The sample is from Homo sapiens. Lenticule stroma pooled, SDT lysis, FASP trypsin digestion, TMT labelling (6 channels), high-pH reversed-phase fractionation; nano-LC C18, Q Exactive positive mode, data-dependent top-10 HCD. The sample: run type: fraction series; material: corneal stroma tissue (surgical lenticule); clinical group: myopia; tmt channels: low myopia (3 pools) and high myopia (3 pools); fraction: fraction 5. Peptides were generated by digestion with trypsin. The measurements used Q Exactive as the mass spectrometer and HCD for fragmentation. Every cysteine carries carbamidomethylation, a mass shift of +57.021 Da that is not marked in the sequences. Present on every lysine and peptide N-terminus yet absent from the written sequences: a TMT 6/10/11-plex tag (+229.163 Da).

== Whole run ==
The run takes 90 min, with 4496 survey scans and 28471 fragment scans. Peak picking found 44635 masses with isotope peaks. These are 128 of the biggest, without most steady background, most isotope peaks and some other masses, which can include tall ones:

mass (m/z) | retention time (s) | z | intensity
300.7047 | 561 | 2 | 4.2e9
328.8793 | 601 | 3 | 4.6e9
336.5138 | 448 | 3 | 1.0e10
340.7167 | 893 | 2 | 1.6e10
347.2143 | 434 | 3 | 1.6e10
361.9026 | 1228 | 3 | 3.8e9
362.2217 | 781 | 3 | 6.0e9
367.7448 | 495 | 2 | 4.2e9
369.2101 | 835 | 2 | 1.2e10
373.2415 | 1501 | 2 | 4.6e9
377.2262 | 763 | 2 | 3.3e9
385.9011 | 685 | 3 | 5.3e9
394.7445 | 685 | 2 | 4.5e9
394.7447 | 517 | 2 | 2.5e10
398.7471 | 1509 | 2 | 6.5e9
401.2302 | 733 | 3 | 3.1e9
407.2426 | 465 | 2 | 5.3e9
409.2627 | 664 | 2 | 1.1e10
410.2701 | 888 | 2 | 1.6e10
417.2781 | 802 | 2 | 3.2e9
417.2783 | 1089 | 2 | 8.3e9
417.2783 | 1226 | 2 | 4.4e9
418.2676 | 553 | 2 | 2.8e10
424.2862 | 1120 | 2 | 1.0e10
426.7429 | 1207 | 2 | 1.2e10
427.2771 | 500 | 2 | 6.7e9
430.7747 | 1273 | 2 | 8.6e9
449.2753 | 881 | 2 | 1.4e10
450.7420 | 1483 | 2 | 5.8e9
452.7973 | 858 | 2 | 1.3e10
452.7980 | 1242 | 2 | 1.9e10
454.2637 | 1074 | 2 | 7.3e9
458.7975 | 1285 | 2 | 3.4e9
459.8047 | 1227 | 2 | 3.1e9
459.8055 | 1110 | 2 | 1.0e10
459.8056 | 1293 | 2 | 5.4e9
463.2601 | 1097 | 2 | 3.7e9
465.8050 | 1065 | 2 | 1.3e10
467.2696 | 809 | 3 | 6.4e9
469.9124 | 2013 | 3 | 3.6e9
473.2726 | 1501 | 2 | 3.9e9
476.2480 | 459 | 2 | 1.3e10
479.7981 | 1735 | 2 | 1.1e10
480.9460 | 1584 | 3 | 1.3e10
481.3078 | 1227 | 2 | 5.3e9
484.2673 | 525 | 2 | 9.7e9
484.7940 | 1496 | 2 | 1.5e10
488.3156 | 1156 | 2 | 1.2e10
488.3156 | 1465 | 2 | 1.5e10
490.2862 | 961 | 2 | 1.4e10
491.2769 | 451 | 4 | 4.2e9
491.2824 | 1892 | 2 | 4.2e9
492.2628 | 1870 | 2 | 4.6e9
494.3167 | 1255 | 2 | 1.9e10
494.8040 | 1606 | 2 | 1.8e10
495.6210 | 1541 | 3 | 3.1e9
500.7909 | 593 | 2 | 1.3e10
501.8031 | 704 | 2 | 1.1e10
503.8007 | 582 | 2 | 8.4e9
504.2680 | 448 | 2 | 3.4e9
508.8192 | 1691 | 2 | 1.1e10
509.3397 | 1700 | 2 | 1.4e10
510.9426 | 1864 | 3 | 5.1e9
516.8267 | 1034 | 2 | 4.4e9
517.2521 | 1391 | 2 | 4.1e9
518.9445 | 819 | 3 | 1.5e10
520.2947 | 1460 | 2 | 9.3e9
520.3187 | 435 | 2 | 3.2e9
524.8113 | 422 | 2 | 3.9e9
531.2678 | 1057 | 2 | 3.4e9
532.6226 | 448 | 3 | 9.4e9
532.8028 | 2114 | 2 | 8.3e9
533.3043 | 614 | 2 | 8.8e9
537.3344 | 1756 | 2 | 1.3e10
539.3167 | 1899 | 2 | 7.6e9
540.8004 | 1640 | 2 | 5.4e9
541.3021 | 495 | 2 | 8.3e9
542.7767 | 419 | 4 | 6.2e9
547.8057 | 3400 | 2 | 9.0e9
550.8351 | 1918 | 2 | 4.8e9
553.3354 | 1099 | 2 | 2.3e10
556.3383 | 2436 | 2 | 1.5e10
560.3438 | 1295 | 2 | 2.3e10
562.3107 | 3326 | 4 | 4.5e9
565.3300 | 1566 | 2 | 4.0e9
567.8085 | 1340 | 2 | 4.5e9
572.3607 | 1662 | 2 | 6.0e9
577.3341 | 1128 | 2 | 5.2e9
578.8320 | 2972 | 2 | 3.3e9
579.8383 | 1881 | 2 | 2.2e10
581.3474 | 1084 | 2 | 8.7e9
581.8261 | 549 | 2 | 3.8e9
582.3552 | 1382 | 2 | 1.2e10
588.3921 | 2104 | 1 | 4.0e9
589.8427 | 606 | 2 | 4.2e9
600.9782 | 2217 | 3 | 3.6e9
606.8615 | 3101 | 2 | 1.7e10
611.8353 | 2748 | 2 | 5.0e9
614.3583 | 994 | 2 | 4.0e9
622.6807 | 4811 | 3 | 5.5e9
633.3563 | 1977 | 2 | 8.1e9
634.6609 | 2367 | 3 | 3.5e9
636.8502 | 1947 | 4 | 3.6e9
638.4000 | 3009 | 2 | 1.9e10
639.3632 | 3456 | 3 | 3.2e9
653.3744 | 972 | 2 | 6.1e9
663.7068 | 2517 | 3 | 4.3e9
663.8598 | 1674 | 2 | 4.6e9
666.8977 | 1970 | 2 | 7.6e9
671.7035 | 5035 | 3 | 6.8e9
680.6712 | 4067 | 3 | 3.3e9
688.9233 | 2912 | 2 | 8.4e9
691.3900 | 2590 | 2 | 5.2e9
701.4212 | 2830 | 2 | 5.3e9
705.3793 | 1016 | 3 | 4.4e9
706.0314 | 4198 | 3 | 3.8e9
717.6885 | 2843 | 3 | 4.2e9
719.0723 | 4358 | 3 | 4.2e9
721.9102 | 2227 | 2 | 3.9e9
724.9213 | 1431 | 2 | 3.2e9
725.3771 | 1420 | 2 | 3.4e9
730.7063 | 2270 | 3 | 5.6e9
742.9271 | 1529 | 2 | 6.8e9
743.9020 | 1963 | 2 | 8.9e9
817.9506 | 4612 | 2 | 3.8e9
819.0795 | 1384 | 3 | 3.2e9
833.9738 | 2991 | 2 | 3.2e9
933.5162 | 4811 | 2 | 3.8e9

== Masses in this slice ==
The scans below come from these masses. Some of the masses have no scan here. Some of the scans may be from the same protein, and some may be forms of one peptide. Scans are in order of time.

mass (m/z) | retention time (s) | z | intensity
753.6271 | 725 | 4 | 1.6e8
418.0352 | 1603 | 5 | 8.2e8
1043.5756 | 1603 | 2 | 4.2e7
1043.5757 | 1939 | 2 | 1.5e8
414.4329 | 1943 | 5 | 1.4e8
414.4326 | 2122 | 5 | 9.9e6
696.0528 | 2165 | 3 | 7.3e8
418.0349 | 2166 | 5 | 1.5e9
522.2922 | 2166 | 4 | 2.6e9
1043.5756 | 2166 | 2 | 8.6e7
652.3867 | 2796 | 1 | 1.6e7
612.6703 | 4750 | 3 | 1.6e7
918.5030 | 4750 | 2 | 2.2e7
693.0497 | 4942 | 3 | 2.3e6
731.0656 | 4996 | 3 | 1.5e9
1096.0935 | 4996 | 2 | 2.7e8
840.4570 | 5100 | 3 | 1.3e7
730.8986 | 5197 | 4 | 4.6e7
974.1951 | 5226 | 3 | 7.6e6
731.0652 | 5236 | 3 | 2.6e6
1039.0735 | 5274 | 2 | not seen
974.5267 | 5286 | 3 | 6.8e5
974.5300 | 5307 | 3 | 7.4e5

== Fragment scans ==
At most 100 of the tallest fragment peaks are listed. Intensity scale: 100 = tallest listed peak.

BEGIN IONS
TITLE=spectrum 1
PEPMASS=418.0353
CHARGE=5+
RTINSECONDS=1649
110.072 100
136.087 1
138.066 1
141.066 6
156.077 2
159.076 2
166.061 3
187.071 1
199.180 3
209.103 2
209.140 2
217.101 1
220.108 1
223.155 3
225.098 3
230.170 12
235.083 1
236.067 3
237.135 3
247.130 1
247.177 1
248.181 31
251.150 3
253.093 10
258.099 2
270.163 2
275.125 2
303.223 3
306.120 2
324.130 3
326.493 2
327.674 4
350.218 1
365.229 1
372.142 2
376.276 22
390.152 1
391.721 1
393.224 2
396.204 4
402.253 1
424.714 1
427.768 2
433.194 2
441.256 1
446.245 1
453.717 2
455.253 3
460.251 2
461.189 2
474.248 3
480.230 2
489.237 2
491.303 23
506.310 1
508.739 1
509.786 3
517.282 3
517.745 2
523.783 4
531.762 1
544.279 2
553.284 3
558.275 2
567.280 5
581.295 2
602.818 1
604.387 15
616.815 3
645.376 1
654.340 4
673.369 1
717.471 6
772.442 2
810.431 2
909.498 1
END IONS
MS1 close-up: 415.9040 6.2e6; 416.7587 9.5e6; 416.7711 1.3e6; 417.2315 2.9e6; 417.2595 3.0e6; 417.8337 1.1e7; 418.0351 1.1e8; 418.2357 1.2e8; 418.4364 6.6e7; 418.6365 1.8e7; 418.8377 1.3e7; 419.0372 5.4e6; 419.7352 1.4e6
Ranking:
- ADHHATN[Deamidated]GVVHLIDK (90%)
Identified fragments:
mz,ion
110.072,Imm-H
491.303,y2
376.276,y1
604.387,y3
230.170,intact tag
253.093,internal DH
717.471,y4
567.280,b9^2
225.098,internal DH-28
251.150,internal HL
223.155,internal HL-28
237.135,internal VH
616.815,b10^2
275.125,internal HH
558.275,b9-18^2
517.745,b8^2
489.237,b7^2
427.768,y5^2
393.224,internal GVVH
480.230,b7-18^2
209.103,internal HA
461.189,internal DHHA
209.140,internal VH-28
326.493,b7^3
390.152,internal DHH
247.130,internal HH-28
350.218,internal VHL
508.739,b8-18^2

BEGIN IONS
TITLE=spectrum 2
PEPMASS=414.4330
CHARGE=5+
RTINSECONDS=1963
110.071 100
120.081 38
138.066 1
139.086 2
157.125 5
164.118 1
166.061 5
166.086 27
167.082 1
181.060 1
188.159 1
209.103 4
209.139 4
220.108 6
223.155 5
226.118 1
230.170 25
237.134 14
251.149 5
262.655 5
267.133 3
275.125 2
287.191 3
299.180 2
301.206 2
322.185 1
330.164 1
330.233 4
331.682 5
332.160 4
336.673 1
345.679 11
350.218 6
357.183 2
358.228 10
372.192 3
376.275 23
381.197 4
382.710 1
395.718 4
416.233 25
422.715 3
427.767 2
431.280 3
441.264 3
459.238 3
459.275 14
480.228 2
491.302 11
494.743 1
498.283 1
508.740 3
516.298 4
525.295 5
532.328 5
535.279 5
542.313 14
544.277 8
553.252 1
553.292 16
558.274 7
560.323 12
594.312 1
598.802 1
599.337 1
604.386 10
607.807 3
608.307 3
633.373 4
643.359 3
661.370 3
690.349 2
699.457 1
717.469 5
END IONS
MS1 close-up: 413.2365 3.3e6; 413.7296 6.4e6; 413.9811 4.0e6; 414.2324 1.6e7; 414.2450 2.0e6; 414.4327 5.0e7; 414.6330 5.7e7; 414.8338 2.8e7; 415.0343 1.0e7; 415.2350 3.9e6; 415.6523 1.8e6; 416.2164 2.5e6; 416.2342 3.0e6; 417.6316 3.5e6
Relative to scan 1, this peptide measures about 18.01 Da lighter. Recurring here: that scan's y1, y2, y3, y4 and y5^2. Moved by the same mass, divided by the ion's charge: that scan's b7^2 to 480.228, b8^2 to 508.740, b9^2 to 558.274, b10^2 to 607.807.
Ranking:
- ADHHATN[Ammonia-loss]GVVHLIDK (75%)
- none of these (25%)
Identified fragments:
mz,ion
110.071,Imm-H
230.170,intact tag
416.233,b2
376.275,y1
553.292,b3
237.134,internal VH
345.679,b4^2
491.302,y2
604.386,y3
558.274,b9^2
350.218,internal VHL
717.469,y4
535.279,b3-18
223.155,internal HL-28
251.149,internal HL
525.295,a3
209.103,internal HA
381.197,b5^2
209.139,internal VH-28
608.307,b10^2 13C
607.807,b10^2
422.715,b6-18^2
508.740,b8^2
372.192,b5-18^2
275.125,internal HH
480.228,b7^2
690.349,b4
301.206,b1
427.767,y5^2
699.457,y4-18
336.673,b4-18^2
598.802,b10-18^2

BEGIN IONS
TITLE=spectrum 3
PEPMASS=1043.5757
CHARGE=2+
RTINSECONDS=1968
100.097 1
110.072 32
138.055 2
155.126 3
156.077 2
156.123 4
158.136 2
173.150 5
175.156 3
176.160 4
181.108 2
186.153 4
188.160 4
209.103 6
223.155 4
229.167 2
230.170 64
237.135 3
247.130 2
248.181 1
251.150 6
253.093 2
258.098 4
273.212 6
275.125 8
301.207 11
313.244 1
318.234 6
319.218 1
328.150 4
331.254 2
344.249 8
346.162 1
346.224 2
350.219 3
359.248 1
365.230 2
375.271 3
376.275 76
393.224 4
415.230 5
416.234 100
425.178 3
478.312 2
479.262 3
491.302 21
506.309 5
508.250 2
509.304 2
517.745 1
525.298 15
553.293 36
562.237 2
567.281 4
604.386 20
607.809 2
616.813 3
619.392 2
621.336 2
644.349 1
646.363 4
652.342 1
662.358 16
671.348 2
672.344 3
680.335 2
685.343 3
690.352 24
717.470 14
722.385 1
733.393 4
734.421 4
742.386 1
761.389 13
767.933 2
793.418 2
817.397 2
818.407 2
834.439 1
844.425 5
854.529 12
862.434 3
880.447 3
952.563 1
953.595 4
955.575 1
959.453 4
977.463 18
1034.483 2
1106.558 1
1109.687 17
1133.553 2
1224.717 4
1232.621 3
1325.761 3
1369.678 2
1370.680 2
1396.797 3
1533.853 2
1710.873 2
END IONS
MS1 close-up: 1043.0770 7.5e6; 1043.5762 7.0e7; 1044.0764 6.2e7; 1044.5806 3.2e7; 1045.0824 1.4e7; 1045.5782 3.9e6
The same neutral mass as scan 1, at another charge, but 5 min later. The peaks in common include scan 1's b8^2, b9^2, b10^2, y1, y2, y3 and y4.
Ranking:
- ADHHATN[Deamidated]GVVHLIDK (99%)
Identified fragments:
mz,ion
416.234,b2
376.275,y1
230.170,intact tag
553.293,b3
110.072,Imm-H
690.352,b4
491.302,y2
604.386,y3
977.463,b7
1109.687,y8
662.358,a4
525.298,a3
717.470,y4
761.389,b5
854.529,y5
301.207,b1
275.125,internal HH
209.103,internal HA
251.150,internal HL
273.212,a1
844.425,b6-18
1224.717,y9
393.224,internal GVVH
223.155,internal HL-28
733.393,a5
953.595,y6
959.453,b7-18
567.281,b9^2
237.135,internal VH
862.434,b6
685.343,b11^2
479.262,internal HLID
1232.621,b10
425.178,internal HATN[Deamidated]
616.813,b10^2
350.219,internal VHL
1396.797,y11
672.344,b4-18
1325.761,y10
1034.483,b8
253.093,internal DH
1133.553,b9
181.108,internal HA-28
247.130,internal HH-28
607.809,b10-18^2
1370.680,b11 13C
1533.853,y12
1710.873,b14
1369.678,b11
359.248,y1-17
834.439,a6
346.162,internal HHA
517.745,b8^2

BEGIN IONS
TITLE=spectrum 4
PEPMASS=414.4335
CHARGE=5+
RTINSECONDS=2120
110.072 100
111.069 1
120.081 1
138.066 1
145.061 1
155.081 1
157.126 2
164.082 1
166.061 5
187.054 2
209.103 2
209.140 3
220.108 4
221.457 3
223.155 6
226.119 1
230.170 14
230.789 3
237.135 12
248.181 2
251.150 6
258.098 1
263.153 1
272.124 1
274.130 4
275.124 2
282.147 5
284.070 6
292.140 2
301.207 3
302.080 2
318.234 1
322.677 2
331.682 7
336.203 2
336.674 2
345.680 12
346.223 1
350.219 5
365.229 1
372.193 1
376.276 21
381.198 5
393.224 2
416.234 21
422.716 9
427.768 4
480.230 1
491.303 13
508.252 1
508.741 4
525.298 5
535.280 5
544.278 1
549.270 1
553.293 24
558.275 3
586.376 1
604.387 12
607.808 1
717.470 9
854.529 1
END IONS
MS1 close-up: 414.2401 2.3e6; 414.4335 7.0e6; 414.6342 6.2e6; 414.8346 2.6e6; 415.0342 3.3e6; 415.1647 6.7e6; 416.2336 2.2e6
Compared with scan 3, this peptide measures about 18.01 Da lighter. The peaks in common include scan 3's b1, b2, b3, y1, y2, y3, y4 and y5. Shifted by that mass, divided by the ion's charge: that scan's b8^2 to 508.741, b9^2 to 558.275, b10^2 to 607.808.
Ranking:
- ADHHATN[Ammonia-loss]GVVHLIDK (75%)
- none of these (25%)
Identified fragments:
mz,ion
110.072,Imm-H
553.293,b3
376.276,y1
416.234,b2
230.170,intact tag
491.303,y2
604.387,y3
237.135,internal VH
345.680,b4^2
422.716,b6-18^2
717.470,y4
251.150,internal HL
223.155,internal HL-28
350.219,internal VHL
535.280,b3-18
525.298,a3
381.198,b5^2
508.741,b8^2
427.768,y5^2
230.789,b4^3
209.140,internal VH-28
558.275,b9^2
301.207,b1
336.674,b4-18^2
336.203,internal VVH
209.103,internal HA
275.124,internal HH
393.224,internal GVVH
549.270,b9-18^2
607.808,b10^2
854.529,y5
372.193,b5-18^2
480.230,b7^2
586.376,y3-18

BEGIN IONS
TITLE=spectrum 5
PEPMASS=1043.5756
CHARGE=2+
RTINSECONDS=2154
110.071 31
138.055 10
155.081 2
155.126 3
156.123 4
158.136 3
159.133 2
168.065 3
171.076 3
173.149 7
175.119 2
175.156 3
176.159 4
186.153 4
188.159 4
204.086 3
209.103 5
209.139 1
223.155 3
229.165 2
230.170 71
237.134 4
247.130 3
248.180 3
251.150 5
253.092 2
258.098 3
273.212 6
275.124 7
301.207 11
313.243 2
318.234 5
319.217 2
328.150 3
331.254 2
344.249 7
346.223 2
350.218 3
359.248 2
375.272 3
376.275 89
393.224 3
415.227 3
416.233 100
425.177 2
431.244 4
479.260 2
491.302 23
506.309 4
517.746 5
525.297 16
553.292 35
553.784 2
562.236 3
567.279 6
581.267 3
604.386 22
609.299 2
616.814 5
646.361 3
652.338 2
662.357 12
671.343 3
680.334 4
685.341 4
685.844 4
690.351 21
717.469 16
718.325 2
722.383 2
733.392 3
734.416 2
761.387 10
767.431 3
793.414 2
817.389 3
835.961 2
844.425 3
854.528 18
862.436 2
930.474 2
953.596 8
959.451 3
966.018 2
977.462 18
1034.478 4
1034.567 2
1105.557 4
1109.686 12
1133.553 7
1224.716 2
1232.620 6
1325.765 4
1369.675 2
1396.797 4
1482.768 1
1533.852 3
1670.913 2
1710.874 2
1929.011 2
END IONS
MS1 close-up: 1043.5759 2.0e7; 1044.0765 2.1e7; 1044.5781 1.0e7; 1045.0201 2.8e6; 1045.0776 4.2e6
The same precursor as scan 3, but 3 min later. The peaks in common include scan 3's y4, y5, y6, y8, y9, y10, y11 and y12.
Ranking:
- ADHHATN[Deamidated]GVVHLIDK (99%)
Identified fragments:
mz,ion
416.233,b2
376.275,y1
230.170,intact tag
553.292,b3
110.071,Imm-H
491.302,y2
604.386,y3
690.351,b4
854.528,y5
977.462,b7
717.469,y4
525.297,a3
662.357,a4
1109.686,y8
301.207,b1
761.387,b5
953.596,y6
275.124,internal HH
1133.553,b9
273.212,a1
567.279,b9^2
1232.620,b10
251.150,internal HL
616.814,b10^2
209.103,internal HA
517.746,b8^2
1105.557,a9
1396.797,y11
1034.478,b8
1325.765,y10
237.134,internal VH
685.844,b11^2 13C
685.341,b11^2
767.431,y12^2
844.425,b6-18
350.218,internal VHL
959.451,b7-18
223.155,internal HL-28
733.392,a5
393.224,internal GVVH
247.130,internal HH-28
1533.852,y12
1034.567,parent-18^2
425.177,internal HATN[Deamidated]
1710.874,b14
479.260,internal HLID
1369.675,b11
862.436,b6
835.961,y13^2
359.248,y1-17
1224.716,y9
253.092,internal DH
1670.913,y13
209.139,internal VH-28
1482.768,b12

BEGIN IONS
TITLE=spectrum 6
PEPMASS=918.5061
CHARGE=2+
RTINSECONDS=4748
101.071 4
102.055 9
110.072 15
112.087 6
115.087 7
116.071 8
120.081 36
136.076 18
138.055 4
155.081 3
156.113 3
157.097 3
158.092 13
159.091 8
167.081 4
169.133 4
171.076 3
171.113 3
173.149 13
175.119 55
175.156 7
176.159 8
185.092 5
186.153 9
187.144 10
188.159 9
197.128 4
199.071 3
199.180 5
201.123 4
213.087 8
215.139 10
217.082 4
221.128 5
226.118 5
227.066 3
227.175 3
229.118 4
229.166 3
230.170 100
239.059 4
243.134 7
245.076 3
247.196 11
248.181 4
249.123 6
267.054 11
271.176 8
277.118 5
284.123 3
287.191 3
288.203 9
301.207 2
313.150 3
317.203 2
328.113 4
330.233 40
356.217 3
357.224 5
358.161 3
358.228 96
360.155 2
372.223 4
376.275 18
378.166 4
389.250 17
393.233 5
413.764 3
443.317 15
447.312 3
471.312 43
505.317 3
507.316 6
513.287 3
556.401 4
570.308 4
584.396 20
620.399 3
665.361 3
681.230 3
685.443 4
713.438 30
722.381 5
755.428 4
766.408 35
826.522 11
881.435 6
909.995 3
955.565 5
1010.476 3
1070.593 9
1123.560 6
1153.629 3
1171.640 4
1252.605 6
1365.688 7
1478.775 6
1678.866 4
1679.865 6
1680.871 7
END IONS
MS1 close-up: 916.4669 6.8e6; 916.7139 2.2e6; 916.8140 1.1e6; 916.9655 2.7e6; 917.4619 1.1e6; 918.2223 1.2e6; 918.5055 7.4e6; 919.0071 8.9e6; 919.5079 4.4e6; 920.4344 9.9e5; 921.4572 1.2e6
Ranking:
- QIIEIEDTFETLR (90%)
Identified fragments:
mz,ion
230.170,intact tag
358.228,b1
175.119,y1
471.312,b2
330.233,a1
120.081,Imm-F
766.408,y6
713.438,b4
584.396,b3
389.250,y3
443.317,a2
158.092,y1-17
826.522,b5
187.144,internal TL-28
215.139,internal TL
1070.593,b7
102.055,Imm-E
288.203,y2
271.176,y2-17
243.134,internal IE
1365.688,y11
881.435,y7
112.087,Imm-R-17
1123.560,y9
1478.775,y12
249.123,internal TF
1252.605,y10
955.565,b6
277.118,internal FE
199.180,internal II-28
221.128,internal TF-28
378.166,internal TFE
197.128,internal TL-18
101.071,Imm-Q
217.082,internal DT
685.443,a4
372.223,y3-17
556.401,a3
1171.640,b8
245.076,internal ED
909.995,parent-17^2
1010.476,y8
199.071,internal DT-18
665.361,y5
356.217,internal IIE
358.161,internal IED
227.175,internal II
227.066,internal ED-18
1153.629,b8-18
360.155,internal TFE-18

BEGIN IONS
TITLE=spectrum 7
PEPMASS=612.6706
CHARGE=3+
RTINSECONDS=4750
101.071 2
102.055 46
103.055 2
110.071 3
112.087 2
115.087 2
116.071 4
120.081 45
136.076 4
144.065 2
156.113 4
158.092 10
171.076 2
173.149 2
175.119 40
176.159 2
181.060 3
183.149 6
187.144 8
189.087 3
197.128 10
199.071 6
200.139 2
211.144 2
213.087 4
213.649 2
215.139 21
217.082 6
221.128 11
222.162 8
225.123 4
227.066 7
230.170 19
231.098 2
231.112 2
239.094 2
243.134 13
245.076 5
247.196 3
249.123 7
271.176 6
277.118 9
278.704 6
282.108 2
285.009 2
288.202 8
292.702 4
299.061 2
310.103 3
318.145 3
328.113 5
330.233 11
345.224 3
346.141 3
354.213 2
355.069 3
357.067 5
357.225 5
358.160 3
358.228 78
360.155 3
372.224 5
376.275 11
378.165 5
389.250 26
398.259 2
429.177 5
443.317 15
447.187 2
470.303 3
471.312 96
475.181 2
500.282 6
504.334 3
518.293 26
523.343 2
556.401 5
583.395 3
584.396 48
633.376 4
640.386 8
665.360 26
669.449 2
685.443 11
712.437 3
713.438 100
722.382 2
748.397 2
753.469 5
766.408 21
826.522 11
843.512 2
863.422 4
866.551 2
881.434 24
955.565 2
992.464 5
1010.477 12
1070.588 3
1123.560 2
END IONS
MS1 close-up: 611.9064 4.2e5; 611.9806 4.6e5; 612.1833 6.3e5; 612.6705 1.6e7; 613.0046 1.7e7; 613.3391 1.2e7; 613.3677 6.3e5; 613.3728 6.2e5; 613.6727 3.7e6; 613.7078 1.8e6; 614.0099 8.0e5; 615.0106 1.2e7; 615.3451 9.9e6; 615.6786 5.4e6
The same neutral mass as scan 6, in a different charge state and at about the same time. The peaks in common include scan 6's y1, y2, y3, y5, y6, y7, y8 and y9.
Ranking:
- QIIEIEDTFETLR (99%)
Identified fragments:
mz,ion
713.438,b4
471.312,b2
358.228,b1
584.396,b3
102.055,Imm-E
120.081,Imm-F
175.119,y1
518.293,y4
389.250,y3
665.360,y5
881.434,y7
215.139,internal TL
766.408,y6
230.170,intact tag
443.317,a2
243.134,internal IE
1010.477,y8
685.443,a4
221.128,internal TF-28
826.522,b5
330.233,a1
197.128,internal TL-18
158.092,y1-17
277.118,internal FE
187.144,internal TL-28
288.202,y2
227.066,internal ED-18
249.123,internal TF
217.082,internal DT
271.176,y2-17
199.071,internal DT-18
500.282,y4-18
556.401,a3
245.076,internal ED
378.165,internal TFE
992.464,y8-18
372.224,y3-17
863.422,y7-18
213.087,internal ET-18
225.123,internal IE-18
360.155,internal TFE-18
189.087,internal DT-28
358.160,internal IED
1070.588,b7
1123.560,y9
112.087,Imm-R-17
231.098,internal ET
955.565,b6
101.071,Imm-Q
748.397,y6-18
231.112,internal TF-18

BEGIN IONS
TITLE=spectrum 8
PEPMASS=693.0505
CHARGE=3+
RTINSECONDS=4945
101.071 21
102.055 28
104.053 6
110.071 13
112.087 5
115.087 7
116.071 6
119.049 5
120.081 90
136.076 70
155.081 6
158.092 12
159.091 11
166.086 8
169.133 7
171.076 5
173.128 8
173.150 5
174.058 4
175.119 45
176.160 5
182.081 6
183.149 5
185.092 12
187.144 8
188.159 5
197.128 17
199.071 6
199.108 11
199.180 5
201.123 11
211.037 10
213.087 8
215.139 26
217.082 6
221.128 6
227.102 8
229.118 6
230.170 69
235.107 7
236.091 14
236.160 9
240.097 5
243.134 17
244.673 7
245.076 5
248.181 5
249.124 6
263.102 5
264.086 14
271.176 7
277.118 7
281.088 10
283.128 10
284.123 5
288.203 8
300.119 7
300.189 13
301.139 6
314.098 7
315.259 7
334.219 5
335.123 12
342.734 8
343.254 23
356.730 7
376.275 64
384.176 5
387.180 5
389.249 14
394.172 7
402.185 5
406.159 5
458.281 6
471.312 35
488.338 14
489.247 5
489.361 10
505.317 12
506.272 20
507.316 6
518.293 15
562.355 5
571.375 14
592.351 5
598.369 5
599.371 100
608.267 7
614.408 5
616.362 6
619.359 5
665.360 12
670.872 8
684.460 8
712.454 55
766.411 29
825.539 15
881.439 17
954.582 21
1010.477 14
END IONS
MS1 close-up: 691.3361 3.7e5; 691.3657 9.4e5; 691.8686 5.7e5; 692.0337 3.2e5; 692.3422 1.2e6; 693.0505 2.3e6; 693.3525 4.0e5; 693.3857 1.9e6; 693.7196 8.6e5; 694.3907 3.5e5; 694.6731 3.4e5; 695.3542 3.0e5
Relative to scan 6, the neutral mass is about 241.13 Da heavier. The peaks in common include that scan's y1, y2, y3, y5, y6, y7 and y8. Moved by the same mass: that scan's b1 to 599.371 (b3 here), b2 to 712.454 (b4 here), b3 to 825.539 (b5 here), b4 to 954.582 (b6 here).
Ranking:
- IQQIIEIEDTFETLR (99%)
Identified fragments:
mz,ion
599.371,b3
120.081,Imm-F
230.170,intact tag
712.454,b4
175.119,y1
471.312,b2
766.411,y6
102.055,Imm-E
343.254,b1
954.582,b6
101.071,Imm-Q
881.439,y7
518.293,y4
825.539,b5
571.375,a3
389.249,y3
1010.477,y8
665.360,y5
158.092,y1-17
288.203,y2
684.460,a4
315.259,a1
271.176,y2-17
112.087,Imm-R-17

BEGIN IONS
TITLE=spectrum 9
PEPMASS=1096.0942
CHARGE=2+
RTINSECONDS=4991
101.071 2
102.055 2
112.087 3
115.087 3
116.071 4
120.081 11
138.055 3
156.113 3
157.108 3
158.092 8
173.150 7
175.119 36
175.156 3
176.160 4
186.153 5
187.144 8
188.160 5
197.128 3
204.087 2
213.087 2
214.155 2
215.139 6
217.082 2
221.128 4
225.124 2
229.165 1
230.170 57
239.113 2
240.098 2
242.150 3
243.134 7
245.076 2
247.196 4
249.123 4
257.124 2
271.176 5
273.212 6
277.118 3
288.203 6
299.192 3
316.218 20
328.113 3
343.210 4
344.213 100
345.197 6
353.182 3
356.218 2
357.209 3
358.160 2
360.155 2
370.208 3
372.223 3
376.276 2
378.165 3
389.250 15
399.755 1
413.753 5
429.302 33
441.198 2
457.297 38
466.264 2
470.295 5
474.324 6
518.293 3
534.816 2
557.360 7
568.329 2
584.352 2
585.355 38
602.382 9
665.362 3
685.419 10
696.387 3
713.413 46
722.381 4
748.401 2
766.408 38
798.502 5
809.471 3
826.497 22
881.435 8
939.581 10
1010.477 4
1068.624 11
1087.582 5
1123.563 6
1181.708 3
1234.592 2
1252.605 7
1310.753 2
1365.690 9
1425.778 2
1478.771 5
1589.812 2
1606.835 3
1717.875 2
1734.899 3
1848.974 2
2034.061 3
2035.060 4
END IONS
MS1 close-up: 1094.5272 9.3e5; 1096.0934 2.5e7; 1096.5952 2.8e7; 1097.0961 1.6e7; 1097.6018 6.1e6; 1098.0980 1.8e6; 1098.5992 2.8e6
Relative to scan 8, the neutral mass is about 114.04 Da heavier. The peaks in common include scan 8's y1, y2, y3, y4, y5, y6, y7 and y8. Moved by the same mass: that scan's b1 to 457.297 (b2 here), b2 to 585.355 (b3 here), b3 to 713.413 (b4 here), b4 to 826.497 (b5 here), b5 to 939.581 (b6 here).
Ranking:
- NIQQIIEIEDTFETLR (99%)
Identified fragments:
mz,ion
344.213,b1
230.170,intact tag
713.413,b4
457.297,b2
766.408,y6
585.355,b3
175.119,y1
429.302,a2
826.497,b5
316.218,a1
389.250,y3
1068.624,b7
120.081,Imm-F
685.419,a4
939.581,b6
1365.690,y11
881.435,y7
187.144,internal TL-28
158.092,y1-17
243.134,internal IE
557.360,a3
1252.605,y10
215.139,internal TL
1123.563,y9
288.203,y2
1087.582,parent-17^2
1478.771,y12
798.502,a5
271.176,y2-17
249.123,internal TF
221.128,internal TF-28
1010.477,y8
277.118,internal FE
372.223,y3-17
1734.899,y14
370.208,internal IQQ
518.293,y4
242.150,internal IQ
112.087,Imm-R-17
665.362,y5
378.165,internal TFE
157.108,y1-18
1181.708,b8
809.471,b5-17
696.387,b4-17
1606.835,y13
197.128,internal TL-18
360.155,internal TFE-18
101.071,Imm-Q
214.155,internal IQ-28
257.124,internal QQ
1425.778,b10
1717.875,y14-17
356.218,internal IIE
568.329,b3-17
1310.753,b9
102.055,Imm-E
217.082,internal DT
358.160,internal IED
748.401,y6-18
1234.592,y10-18
1589.812,y13-17
225.124,internal IE-18
245.076,internal ED

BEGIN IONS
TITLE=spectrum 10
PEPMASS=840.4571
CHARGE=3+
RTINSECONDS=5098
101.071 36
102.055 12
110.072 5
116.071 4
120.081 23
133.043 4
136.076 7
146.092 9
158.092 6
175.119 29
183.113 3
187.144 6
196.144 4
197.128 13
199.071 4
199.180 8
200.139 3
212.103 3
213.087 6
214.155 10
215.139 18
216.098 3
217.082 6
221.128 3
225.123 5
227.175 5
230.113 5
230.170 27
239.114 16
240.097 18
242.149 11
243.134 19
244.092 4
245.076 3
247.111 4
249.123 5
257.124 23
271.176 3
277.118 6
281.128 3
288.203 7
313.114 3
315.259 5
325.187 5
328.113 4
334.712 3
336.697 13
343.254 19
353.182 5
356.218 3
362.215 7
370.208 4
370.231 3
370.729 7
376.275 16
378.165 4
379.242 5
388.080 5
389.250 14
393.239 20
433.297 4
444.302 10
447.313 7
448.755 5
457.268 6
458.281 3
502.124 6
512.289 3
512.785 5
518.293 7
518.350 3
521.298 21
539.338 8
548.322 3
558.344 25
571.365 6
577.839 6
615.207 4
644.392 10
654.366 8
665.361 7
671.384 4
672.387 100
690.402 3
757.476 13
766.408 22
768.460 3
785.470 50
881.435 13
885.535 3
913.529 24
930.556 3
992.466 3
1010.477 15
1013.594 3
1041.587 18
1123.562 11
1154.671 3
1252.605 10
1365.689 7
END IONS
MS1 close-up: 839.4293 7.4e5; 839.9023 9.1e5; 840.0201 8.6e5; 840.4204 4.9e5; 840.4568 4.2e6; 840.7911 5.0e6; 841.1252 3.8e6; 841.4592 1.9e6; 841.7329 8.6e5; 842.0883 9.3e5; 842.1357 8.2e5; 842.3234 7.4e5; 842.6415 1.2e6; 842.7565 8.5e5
Against scan 9, this peptide measures about 328.18 Da heavier. The peaks in common include that scan's y4, y5, y6, y7, y8, y9, y10 and y11. Moved by the same mass: that scan's b1 to 672.387 (b4 here), b2 to 785.470 (b5 here), b3 to 913.529 (b6 here), b4 to 1041.587 (b7 here), b5 to 1154.671 (b8 here).
Ranking:
- ITNNIQQIIEIEDTFETLR (99%)
Identified fragments:
mz,ion
672.387,b4
785.470,b5
101.071,Imm-Q
175.119,y1
230.170,intact tag
558.344,b3
913.529,b6
257.124,internal QQ
120.081,Imm-F
766.408,y6
343.254,b1
243.134,internal IE
215.139,internal TL
1041.587,b7
1010.477,y8
389.250,y3
881.435,y7
197.128,internal TL-18
757.476,a5
102.055,Imm-E
1123.562,y9
242.149,internal IQ
644.392,a4
1252.605,y10
444.302,b2
214.155,internal IQ-28
199.180,internal II-28
1365.689,y11
518.293,y4
665.361,y5
288.203,y2
187.144,internal TL-28
217.082,internal DT
158.092,y1-17
277.118,internal FE
227.175,internal II
315.259,a1
225.123,internal IE-18
249.123,internal TF
370.208,internal IQQ
199.071,internal DT-18
378.165,internal TFE
1154.671,b8
221.128,internal TF-28
245.076,internal ED
1013.594,a7
216.098,internal TN
992.466,y8-18
271.176,y2-17
356.218,internal IIE
885.535,a6

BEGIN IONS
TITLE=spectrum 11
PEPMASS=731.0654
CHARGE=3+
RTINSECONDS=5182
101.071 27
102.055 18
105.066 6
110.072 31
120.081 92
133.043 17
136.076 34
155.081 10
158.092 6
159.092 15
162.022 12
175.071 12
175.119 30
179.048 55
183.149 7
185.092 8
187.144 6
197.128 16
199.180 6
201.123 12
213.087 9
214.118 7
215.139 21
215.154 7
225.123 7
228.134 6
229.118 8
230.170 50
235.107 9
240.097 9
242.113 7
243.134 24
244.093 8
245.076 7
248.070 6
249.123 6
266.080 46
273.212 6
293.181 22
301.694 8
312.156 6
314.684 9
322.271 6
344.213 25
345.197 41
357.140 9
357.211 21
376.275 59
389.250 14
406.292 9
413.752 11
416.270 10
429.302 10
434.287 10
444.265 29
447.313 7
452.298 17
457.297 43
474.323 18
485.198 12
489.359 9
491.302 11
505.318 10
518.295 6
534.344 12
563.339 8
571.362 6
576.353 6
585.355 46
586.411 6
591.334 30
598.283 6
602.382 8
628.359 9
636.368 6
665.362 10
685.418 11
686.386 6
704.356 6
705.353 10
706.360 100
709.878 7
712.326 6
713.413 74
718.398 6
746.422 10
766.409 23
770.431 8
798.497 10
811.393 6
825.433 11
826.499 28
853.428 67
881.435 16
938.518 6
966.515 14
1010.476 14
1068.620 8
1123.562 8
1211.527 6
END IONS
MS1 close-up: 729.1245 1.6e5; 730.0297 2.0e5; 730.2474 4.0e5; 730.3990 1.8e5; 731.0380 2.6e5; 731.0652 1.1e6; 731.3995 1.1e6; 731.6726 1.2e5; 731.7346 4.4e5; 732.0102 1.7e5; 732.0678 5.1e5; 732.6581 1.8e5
Same neutral mass as scan 9, in a different charge state, but 3 min later. Shared peaks include that scan's y1, y3, y4, y5, y6, y7, y8 and y9.
Ranking:
- NIQQIIEIEDTFETLR (99%)
Identified fragments:
mz,ion
120.081,Imm-F
713.413,b4
230.170,intact tag
585.355,b3
457.297,b2
175.119,y1
826.499,b5
101.071,Imm-Q
344.213,b1
766.409,y6
102.055,Imm-E
881.435,y7
389.250,y3
1010.476,y8
685.418,a4
665.362,y5
429.302,a2
798.497,a5
1068.620,b7
1123.562,y9
518.295,y4
158.092,y1-17

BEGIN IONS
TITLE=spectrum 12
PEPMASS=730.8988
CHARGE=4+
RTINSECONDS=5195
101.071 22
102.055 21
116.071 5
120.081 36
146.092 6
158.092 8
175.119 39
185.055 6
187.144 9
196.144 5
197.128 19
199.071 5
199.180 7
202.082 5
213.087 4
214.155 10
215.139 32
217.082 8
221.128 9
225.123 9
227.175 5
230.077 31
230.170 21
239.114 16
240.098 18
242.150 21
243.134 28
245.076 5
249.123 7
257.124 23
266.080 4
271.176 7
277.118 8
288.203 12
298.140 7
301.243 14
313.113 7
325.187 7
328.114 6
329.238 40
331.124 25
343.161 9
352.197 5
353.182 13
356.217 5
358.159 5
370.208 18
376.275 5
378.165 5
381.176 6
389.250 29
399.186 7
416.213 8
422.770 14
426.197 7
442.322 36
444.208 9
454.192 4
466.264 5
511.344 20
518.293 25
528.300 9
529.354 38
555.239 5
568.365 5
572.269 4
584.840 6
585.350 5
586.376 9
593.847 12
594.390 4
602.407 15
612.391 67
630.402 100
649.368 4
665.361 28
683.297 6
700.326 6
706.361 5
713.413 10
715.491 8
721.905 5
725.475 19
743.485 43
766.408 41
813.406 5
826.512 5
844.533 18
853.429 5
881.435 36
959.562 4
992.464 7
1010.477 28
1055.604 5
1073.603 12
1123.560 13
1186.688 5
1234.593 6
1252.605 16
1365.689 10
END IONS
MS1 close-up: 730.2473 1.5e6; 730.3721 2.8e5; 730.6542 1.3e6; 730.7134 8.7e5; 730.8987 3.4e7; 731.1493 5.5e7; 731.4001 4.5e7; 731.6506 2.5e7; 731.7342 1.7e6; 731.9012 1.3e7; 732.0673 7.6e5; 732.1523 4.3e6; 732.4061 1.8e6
Compared with scan 10, the neutral mass is about 401.22 Da heavier. The peaks in common include scan 10's y4, y5, y6, y7, y8, y9, y10 and y11. Shifted by that mass: that scan's b3 to 959.562 (b7 here), b4 to 1073.603 (b8 here), b5 to 1186.688 (b9 here).
Ranking:
- VISTITN[Deamidated]NIQQIIEIEDTFETLR (60%)
- VISTITNN[Deamidated]IQQIIEIEDTFETLR (40%)
These differ only in where the modification sits.
Identified fragments (top candidate):
mz,ion
630.402,b4
612.391,b4-18
743.485,b5
766.408,y6
329.238,b1
175.119,y1
529.354,b3
442.322,b2
120.081,Imm-F
881.435,y7
215.139,internal TI
230.077,internal N[Deamidated]N
389.250,y3
665.361,y5
1010.477,y8
243.134,internal IE
331.124,internal TN[Deamidated]N
518.293,y4
257.124,internal QQ
101.071,Imm-Q
102.055,Imm-E
242.150,internal IQ
230.170,intact tag
511.344,b3-18
197.128,internal TI-18
725.475,b5-18
370.208,internal IQQ
844.533,b6
1252.605,y10
602.407,a4
301.243,a1
1123.560,y9
1073.603,b8
288.203,y2
214.155,internal IQ-28
1365.689,y11
343.161,internal N[Deamidated]NI
187.144,internal TI-28
444.208,internal ITN[Deamidated]N
221.128,internal TF-28
225.123,internal IE-18
277.118,internal FE
217.082,internal TN[Deamidated]
715.491,a5
158.092,y1-17
249.123,internal TF
992.464,y8-18
199.180,internal II-28
313.113,internal TN[Deamidated]N-18
271.176,y2-17
1234.593,y10-18
199.071,internal TN[Deamidated]-18
245.076,internal ED
356.217,internal IIE
227.175,internal II
1186.688,b9
378.165,internal TFE
202.082,internal N[Deamidated]N-28
358.159,internal IED
959.562,b7

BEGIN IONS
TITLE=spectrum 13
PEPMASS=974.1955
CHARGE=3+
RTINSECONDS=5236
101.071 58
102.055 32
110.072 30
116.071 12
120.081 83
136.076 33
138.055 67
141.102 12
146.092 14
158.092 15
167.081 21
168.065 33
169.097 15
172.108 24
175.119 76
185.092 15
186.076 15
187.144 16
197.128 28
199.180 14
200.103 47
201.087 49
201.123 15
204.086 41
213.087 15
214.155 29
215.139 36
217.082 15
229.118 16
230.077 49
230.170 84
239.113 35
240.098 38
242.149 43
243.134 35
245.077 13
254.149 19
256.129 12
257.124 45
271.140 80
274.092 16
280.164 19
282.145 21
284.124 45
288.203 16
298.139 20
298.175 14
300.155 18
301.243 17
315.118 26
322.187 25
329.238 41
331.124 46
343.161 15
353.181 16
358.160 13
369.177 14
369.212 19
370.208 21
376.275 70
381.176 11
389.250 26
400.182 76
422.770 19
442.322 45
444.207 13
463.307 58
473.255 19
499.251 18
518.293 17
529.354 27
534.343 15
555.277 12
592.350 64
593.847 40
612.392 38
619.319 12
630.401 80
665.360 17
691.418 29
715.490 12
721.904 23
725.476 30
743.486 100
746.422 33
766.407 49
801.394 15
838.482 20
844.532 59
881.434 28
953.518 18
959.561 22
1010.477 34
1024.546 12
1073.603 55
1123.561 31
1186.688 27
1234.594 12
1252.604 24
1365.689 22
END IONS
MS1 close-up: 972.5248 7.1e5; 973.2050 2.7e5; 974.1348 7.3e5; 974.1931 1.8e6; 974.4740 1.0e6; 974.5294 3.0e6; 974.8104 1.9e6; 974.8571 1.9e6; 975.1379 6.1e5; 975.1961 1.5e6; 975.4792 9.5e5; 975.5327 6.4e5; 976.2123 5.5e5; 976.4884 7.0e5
Compared with scan 10, this peptide measures about 401.22 Da heavier. Recurring here: scan 10's y4, y5, y6, y7, y8, y9, y10 and y11. Moved by the same mass: scan 10's b3 to 959.561 (b7 here), b4 to 1073.603 (b8 here), b5 to 1186.688 (b9 here).
Ranking:
- VISTITN[Deamidated]NIQQIIEIEDTFETLR (90%)
- VISTITNN[Deamidated]IQQIIEIEDTFETLR (5%)
These differ only in where the modification sits.
Identified fragments (top candidate):
mz,ion
743.486,b5
230.170,intact tag
120.081,Imm-F
630.401,b4
175.119,y1
844.532,b6
101.071,Imm-Q
1073.603,b8
766.407,y6
331.124,internal TN[Deamidated]N
442.322,b2
329.238,b1
612.392,b4-18
1010.477,y8
102.055,Imm-E
1123.561,y9
725.476,b5-18
881.434,y7
1186.688,b9
529.354,b3
389.250,y3
1252.604,y10
1365.689,y11
959.561,b7
370.208,internal IQQ
518.293,y4
665.360,y5
301.243,a1
288.203,y2
343.161,internal N[Deamidated]NI
158.092,y1-17
444.207,internal ITN[Deamidated]N
358.160,internal IED
715.490,a5
1234.594,y10-18

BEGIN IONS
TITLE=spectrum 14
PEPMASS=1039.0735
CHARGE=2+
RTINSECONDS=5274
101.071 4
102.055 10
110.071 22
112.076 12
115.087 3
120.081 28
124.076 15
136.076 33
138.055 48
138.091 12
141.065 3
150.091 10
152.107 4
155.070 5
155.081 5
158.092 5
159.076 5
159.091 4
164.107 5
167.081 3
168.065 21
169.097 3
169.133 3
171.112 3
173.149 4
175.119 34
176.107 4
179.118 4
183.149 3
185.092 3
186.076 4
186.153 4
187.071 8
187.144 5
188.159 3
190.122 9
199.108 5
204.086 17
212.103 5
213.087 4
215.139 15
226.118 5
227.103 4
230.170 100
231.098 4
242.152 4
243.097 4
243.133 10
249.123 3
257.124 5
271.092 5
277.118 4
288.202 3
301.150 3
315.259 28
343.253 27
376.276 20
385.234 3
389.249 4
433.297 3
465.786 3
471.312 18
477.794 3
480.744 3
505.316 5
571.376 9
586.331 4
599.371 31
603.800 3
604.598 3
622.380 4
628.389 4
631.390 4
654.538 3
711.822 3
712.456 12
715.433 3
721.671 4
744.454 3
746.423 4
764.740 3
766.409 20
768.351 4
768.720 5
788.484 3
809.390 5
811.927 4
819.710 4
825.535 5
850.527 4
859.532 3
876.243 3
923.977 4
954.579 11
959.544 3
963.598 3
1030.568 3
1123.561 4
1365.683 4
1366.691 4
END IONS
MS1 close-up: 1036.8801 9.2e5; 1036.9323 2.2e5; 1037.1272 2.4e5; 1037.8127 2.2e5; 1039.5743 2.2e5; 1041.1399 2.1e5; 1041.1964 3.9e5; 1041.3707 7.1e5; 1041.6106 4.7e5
Same neutral mass as scan 8, in a different charge state, but 5 min later. Shared peaks include scan 8's b3, b4, b5, b6, y1, y2, y3 and y6.
Ranking:
- IQQIIEIEDTFETLR (99%)
Identified fragments:
mz,ion
230.170,intact tag
175.119,y1
599.371,b3
120.081,Imm-F
315.259,a1
343.253,b1
766.409,y6
471.312,b2
712.456,b4
954.579,b6
102.055,Imm-E
571.376,a3
158.092,y1-17
825.535,b5
389.249,y3
1123.561,y9
1366.691,y11 13C
1365.683,y11
101.071,Imm-Q
288.202,y2

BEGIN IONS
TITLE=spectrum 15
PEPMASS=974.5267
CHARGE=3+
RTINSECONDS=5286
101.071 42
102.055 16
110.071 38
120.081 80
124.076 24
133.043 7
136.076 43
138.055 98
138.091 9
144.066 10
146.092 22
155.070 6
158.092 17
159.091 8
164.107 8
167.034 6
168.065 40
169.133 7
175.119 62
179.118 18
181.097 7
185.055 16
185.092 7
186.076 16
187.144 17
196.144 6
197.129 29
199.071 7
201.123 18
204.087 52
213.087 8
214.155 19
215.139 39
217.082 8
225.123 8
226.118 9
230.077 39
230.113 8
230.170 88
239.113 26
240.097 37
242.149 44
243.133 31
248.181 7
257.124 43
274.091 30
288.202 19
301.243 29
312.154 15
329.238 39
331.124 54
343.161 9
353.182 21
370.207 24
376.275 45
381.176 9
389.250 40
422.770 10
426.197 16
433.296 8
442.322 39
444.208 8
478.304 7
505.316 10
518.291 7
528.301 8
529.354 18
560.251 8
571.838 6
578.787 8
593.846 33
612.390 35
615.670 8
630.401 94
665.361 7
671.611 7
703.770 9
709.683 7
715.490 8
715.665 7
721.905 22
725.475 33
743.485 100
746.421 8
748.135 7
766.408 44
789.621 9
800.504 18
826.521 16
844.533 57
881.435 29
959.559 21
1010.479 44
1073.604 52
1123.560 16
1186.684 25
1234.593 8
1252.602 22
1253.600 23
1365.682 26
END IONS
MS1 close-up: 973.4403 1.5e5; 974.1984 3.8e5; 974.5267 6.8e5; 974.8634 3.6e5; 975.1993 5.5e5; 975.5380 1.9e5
Ranking:
- VISTITN[Deamidated]NIQQIIEIEDTFETLR with an M+1 precursor (90%)
Identified fragments:
mz,ion
743.485,b5
630.401,b4
230.170,intact tag
120.081,Imm-F
175.119,y1
844.533,b6
331.124,internal TN[Deamidated]N
1073.604,b8
766.408,y6
242.149,internal IQ
1010.479,y8
257.124,internal QQ
101.071,Imm-Q
389.250,y3
230.077,internal N[Deamidated]N
442.322,b2
329.238,b1
215.139,internal TI
612.390,b4-18
725.475,b5-18
243.133,internal IE
301.243,a1
197.129,internal TI-18
881.435,y7
1365.682,y11
1186.684,b9
370.207,internal IQQ
1253.600,y10 13C
1252.602,y10
959.559,b7
288.202,y2
214.155,internal IQ-28
201.123,internal IS
529.354,b3
158.092,y1-17
187.144,internal TI-28
826.521,b6-18
102.055,Imm-E
1123.560,y9
343.161,internal N[Deamidated]NI
1234.593,y10-18
225.123,internal IE-18
715.490,a5
217.082,internal TN[Deamidated]
444.208,internal ITN[Deamidated]N
665.361,y5
518.291,y4
199.071,internal TN[Deamidated]-18

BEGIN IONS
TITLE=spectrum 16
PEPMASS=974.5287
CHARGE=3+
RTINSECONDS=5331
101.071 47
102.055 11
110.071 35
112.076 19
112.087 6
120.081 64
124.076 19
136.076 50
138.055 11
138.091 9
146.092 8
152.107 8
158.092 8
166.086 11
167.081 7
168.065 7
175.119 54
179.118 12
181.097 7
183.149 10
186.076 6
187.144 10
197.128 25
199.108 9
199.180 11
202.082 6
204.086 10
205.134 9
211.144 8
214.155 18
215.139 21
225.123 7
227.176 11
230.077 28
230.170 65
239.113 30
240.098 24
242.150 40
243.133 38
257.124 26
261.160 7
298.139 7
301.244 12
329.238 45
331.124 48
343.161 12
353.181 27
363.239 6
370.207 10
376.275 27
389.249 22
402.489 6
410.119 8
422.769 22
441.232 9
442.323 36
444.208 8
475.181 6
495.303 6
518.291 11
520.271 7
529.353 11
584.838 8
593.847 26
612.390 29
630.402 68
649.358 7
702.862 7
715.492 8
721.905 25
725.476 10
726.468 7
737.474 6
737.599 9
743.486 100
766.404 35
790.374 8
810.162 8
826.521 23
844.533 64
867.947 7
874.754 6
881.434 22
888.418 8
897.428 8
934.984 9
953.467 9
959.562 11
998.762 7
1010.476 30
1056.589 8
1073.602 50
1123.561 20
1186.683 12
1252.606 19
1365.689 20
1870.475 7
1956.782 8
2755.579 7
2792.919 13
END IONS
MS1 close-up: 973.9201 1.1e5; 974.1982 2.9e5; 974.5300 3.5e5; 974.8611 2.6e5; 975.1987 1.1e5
Ranking:
- VISTITN[Deamidated]NIQQIIEIEDTFETLR with an M+1 precursor (90%)
Identified fragments:
mz,ion
743.486,b5
630.402,b4
230.170,intact tag
120.081,Imm-F
844.533,b6
175.119,y1
1073.602,b8
331.124,internal TN[Deamidated]N
101.071,Imm-Q
329.238,b1
242.150,internal IQ
243.133,internal IE
442.323,b2
766.404,y6
1010.476,y8
612.390,b4-18
230.077,internal N[Deamidated]N
257.124,internal QQ
197.128,internal TI-18
826.521,b6-18
389.249,y3
881.434,y7
215.139,internal TI
1123.561,y9
1365.689,y11
1252.606,y10
214.155,internal IQ-28
1186.683,b9
343.161,internal N[Deamidated]NI
301.244,a1
227.176,internal II
518.291,y4
959.562,b7
199.180,internal II-28
529.353,b3
102.055,Imm-E
725.476,b5-18
370.207,internal IQQ
187.144,internal TI-28
158.092,y1-17
444.208,internal ITN[Deamidated]N
715.492,a5
867.947,y14^2
225.123,internal IE-18
202.082,internal N[Deamidated]N-28
112.087,Imm-R-17

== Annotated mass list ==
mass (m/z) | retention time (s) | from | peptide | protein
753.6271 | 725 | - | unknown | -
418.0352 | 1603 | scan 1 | ADHHATN[Deamidated]GVVHLIDK | TGFBI
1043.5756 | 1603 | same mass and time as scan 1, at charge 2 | ADHHATN[Deamidated]GVVHLIDK | TGFBI
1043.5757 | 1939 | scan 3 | ADHHATN[Deamidated]GVVHLIDK | TGFBI
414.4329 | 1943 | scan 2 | ADHHATN[Ammonia-loss]GVVHLIDK (uncertain) | TGFBI, if the peptide is right
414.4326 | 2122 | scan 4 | ADHHATN[Ammonia-loss]GVVHLIDK (uncertain) | TGFBI, if the peptide is right
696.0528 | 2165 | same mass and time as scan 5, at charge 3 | ADHHATN[Deamidated]GVVHLIDK | TGFBI
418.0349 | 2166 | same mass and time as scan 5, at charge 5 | ADHHATN[Deamidated]GVVHLIDK | TGFBI
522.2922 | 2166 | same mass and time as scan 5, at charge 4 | ADHHATN[Deamidated]GVVHLIDK | TGFBI
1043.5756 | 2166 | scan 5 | ADHHATN[Deamidated]GVVHLIDK | TGFBI
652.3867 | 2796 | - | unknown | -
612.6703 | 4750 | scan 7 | QIIEIEDTFETLR | TGFBI
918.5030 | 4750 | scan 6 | QIIEIEDTFETLR | TGFBI
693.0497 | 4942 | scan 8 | IQQIIEIEDTFETLR | TGFBI
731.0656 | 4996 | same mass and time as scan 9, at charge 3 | NIQQIIEIEDTFETLR | TGFBI
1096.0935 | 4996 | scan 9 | NIQQIIEIEDTFETLR | TGFBI
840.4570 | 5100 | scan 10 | ITNNIQQIIEIEDTFETLR | TGFBI
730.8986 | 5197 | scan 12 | VISTITN[Deamidated]NIQQIIEIEDTFETLR (site uncertain) | TGFBI
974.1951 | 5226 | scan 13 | VISTITN[Deamidated]NIQQIIEIEDTFETLR (site uncertain) | TGFBI
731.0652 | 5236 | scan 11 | NIQQIIEIEDTFETLR | TGFBI
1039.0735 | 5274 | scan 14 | IQQIIEIEDTFETLR | TGFBI
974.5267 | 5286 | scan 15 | VISTITN[Deamidated]NIQQIIEIEDTFETLR with an M+1 precursor | TGFBI
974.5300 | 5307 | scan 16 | VISTITN[Deamidated]NIQQIIEIEDTFETLR with an M+1 precursor | TGFBI

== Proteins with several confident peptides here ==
- Scans 1, 3, 5, 6, 7, 8, 9, 10, 11, 12, 13, 14, 15 and 16: 6 peptides of Transforming growth factor-beta-induced protein ig-h3 (TGFBI, Q15582). These scans cover residues 220-257 of its 683 residues. Scans 2 and 4 may belong here too.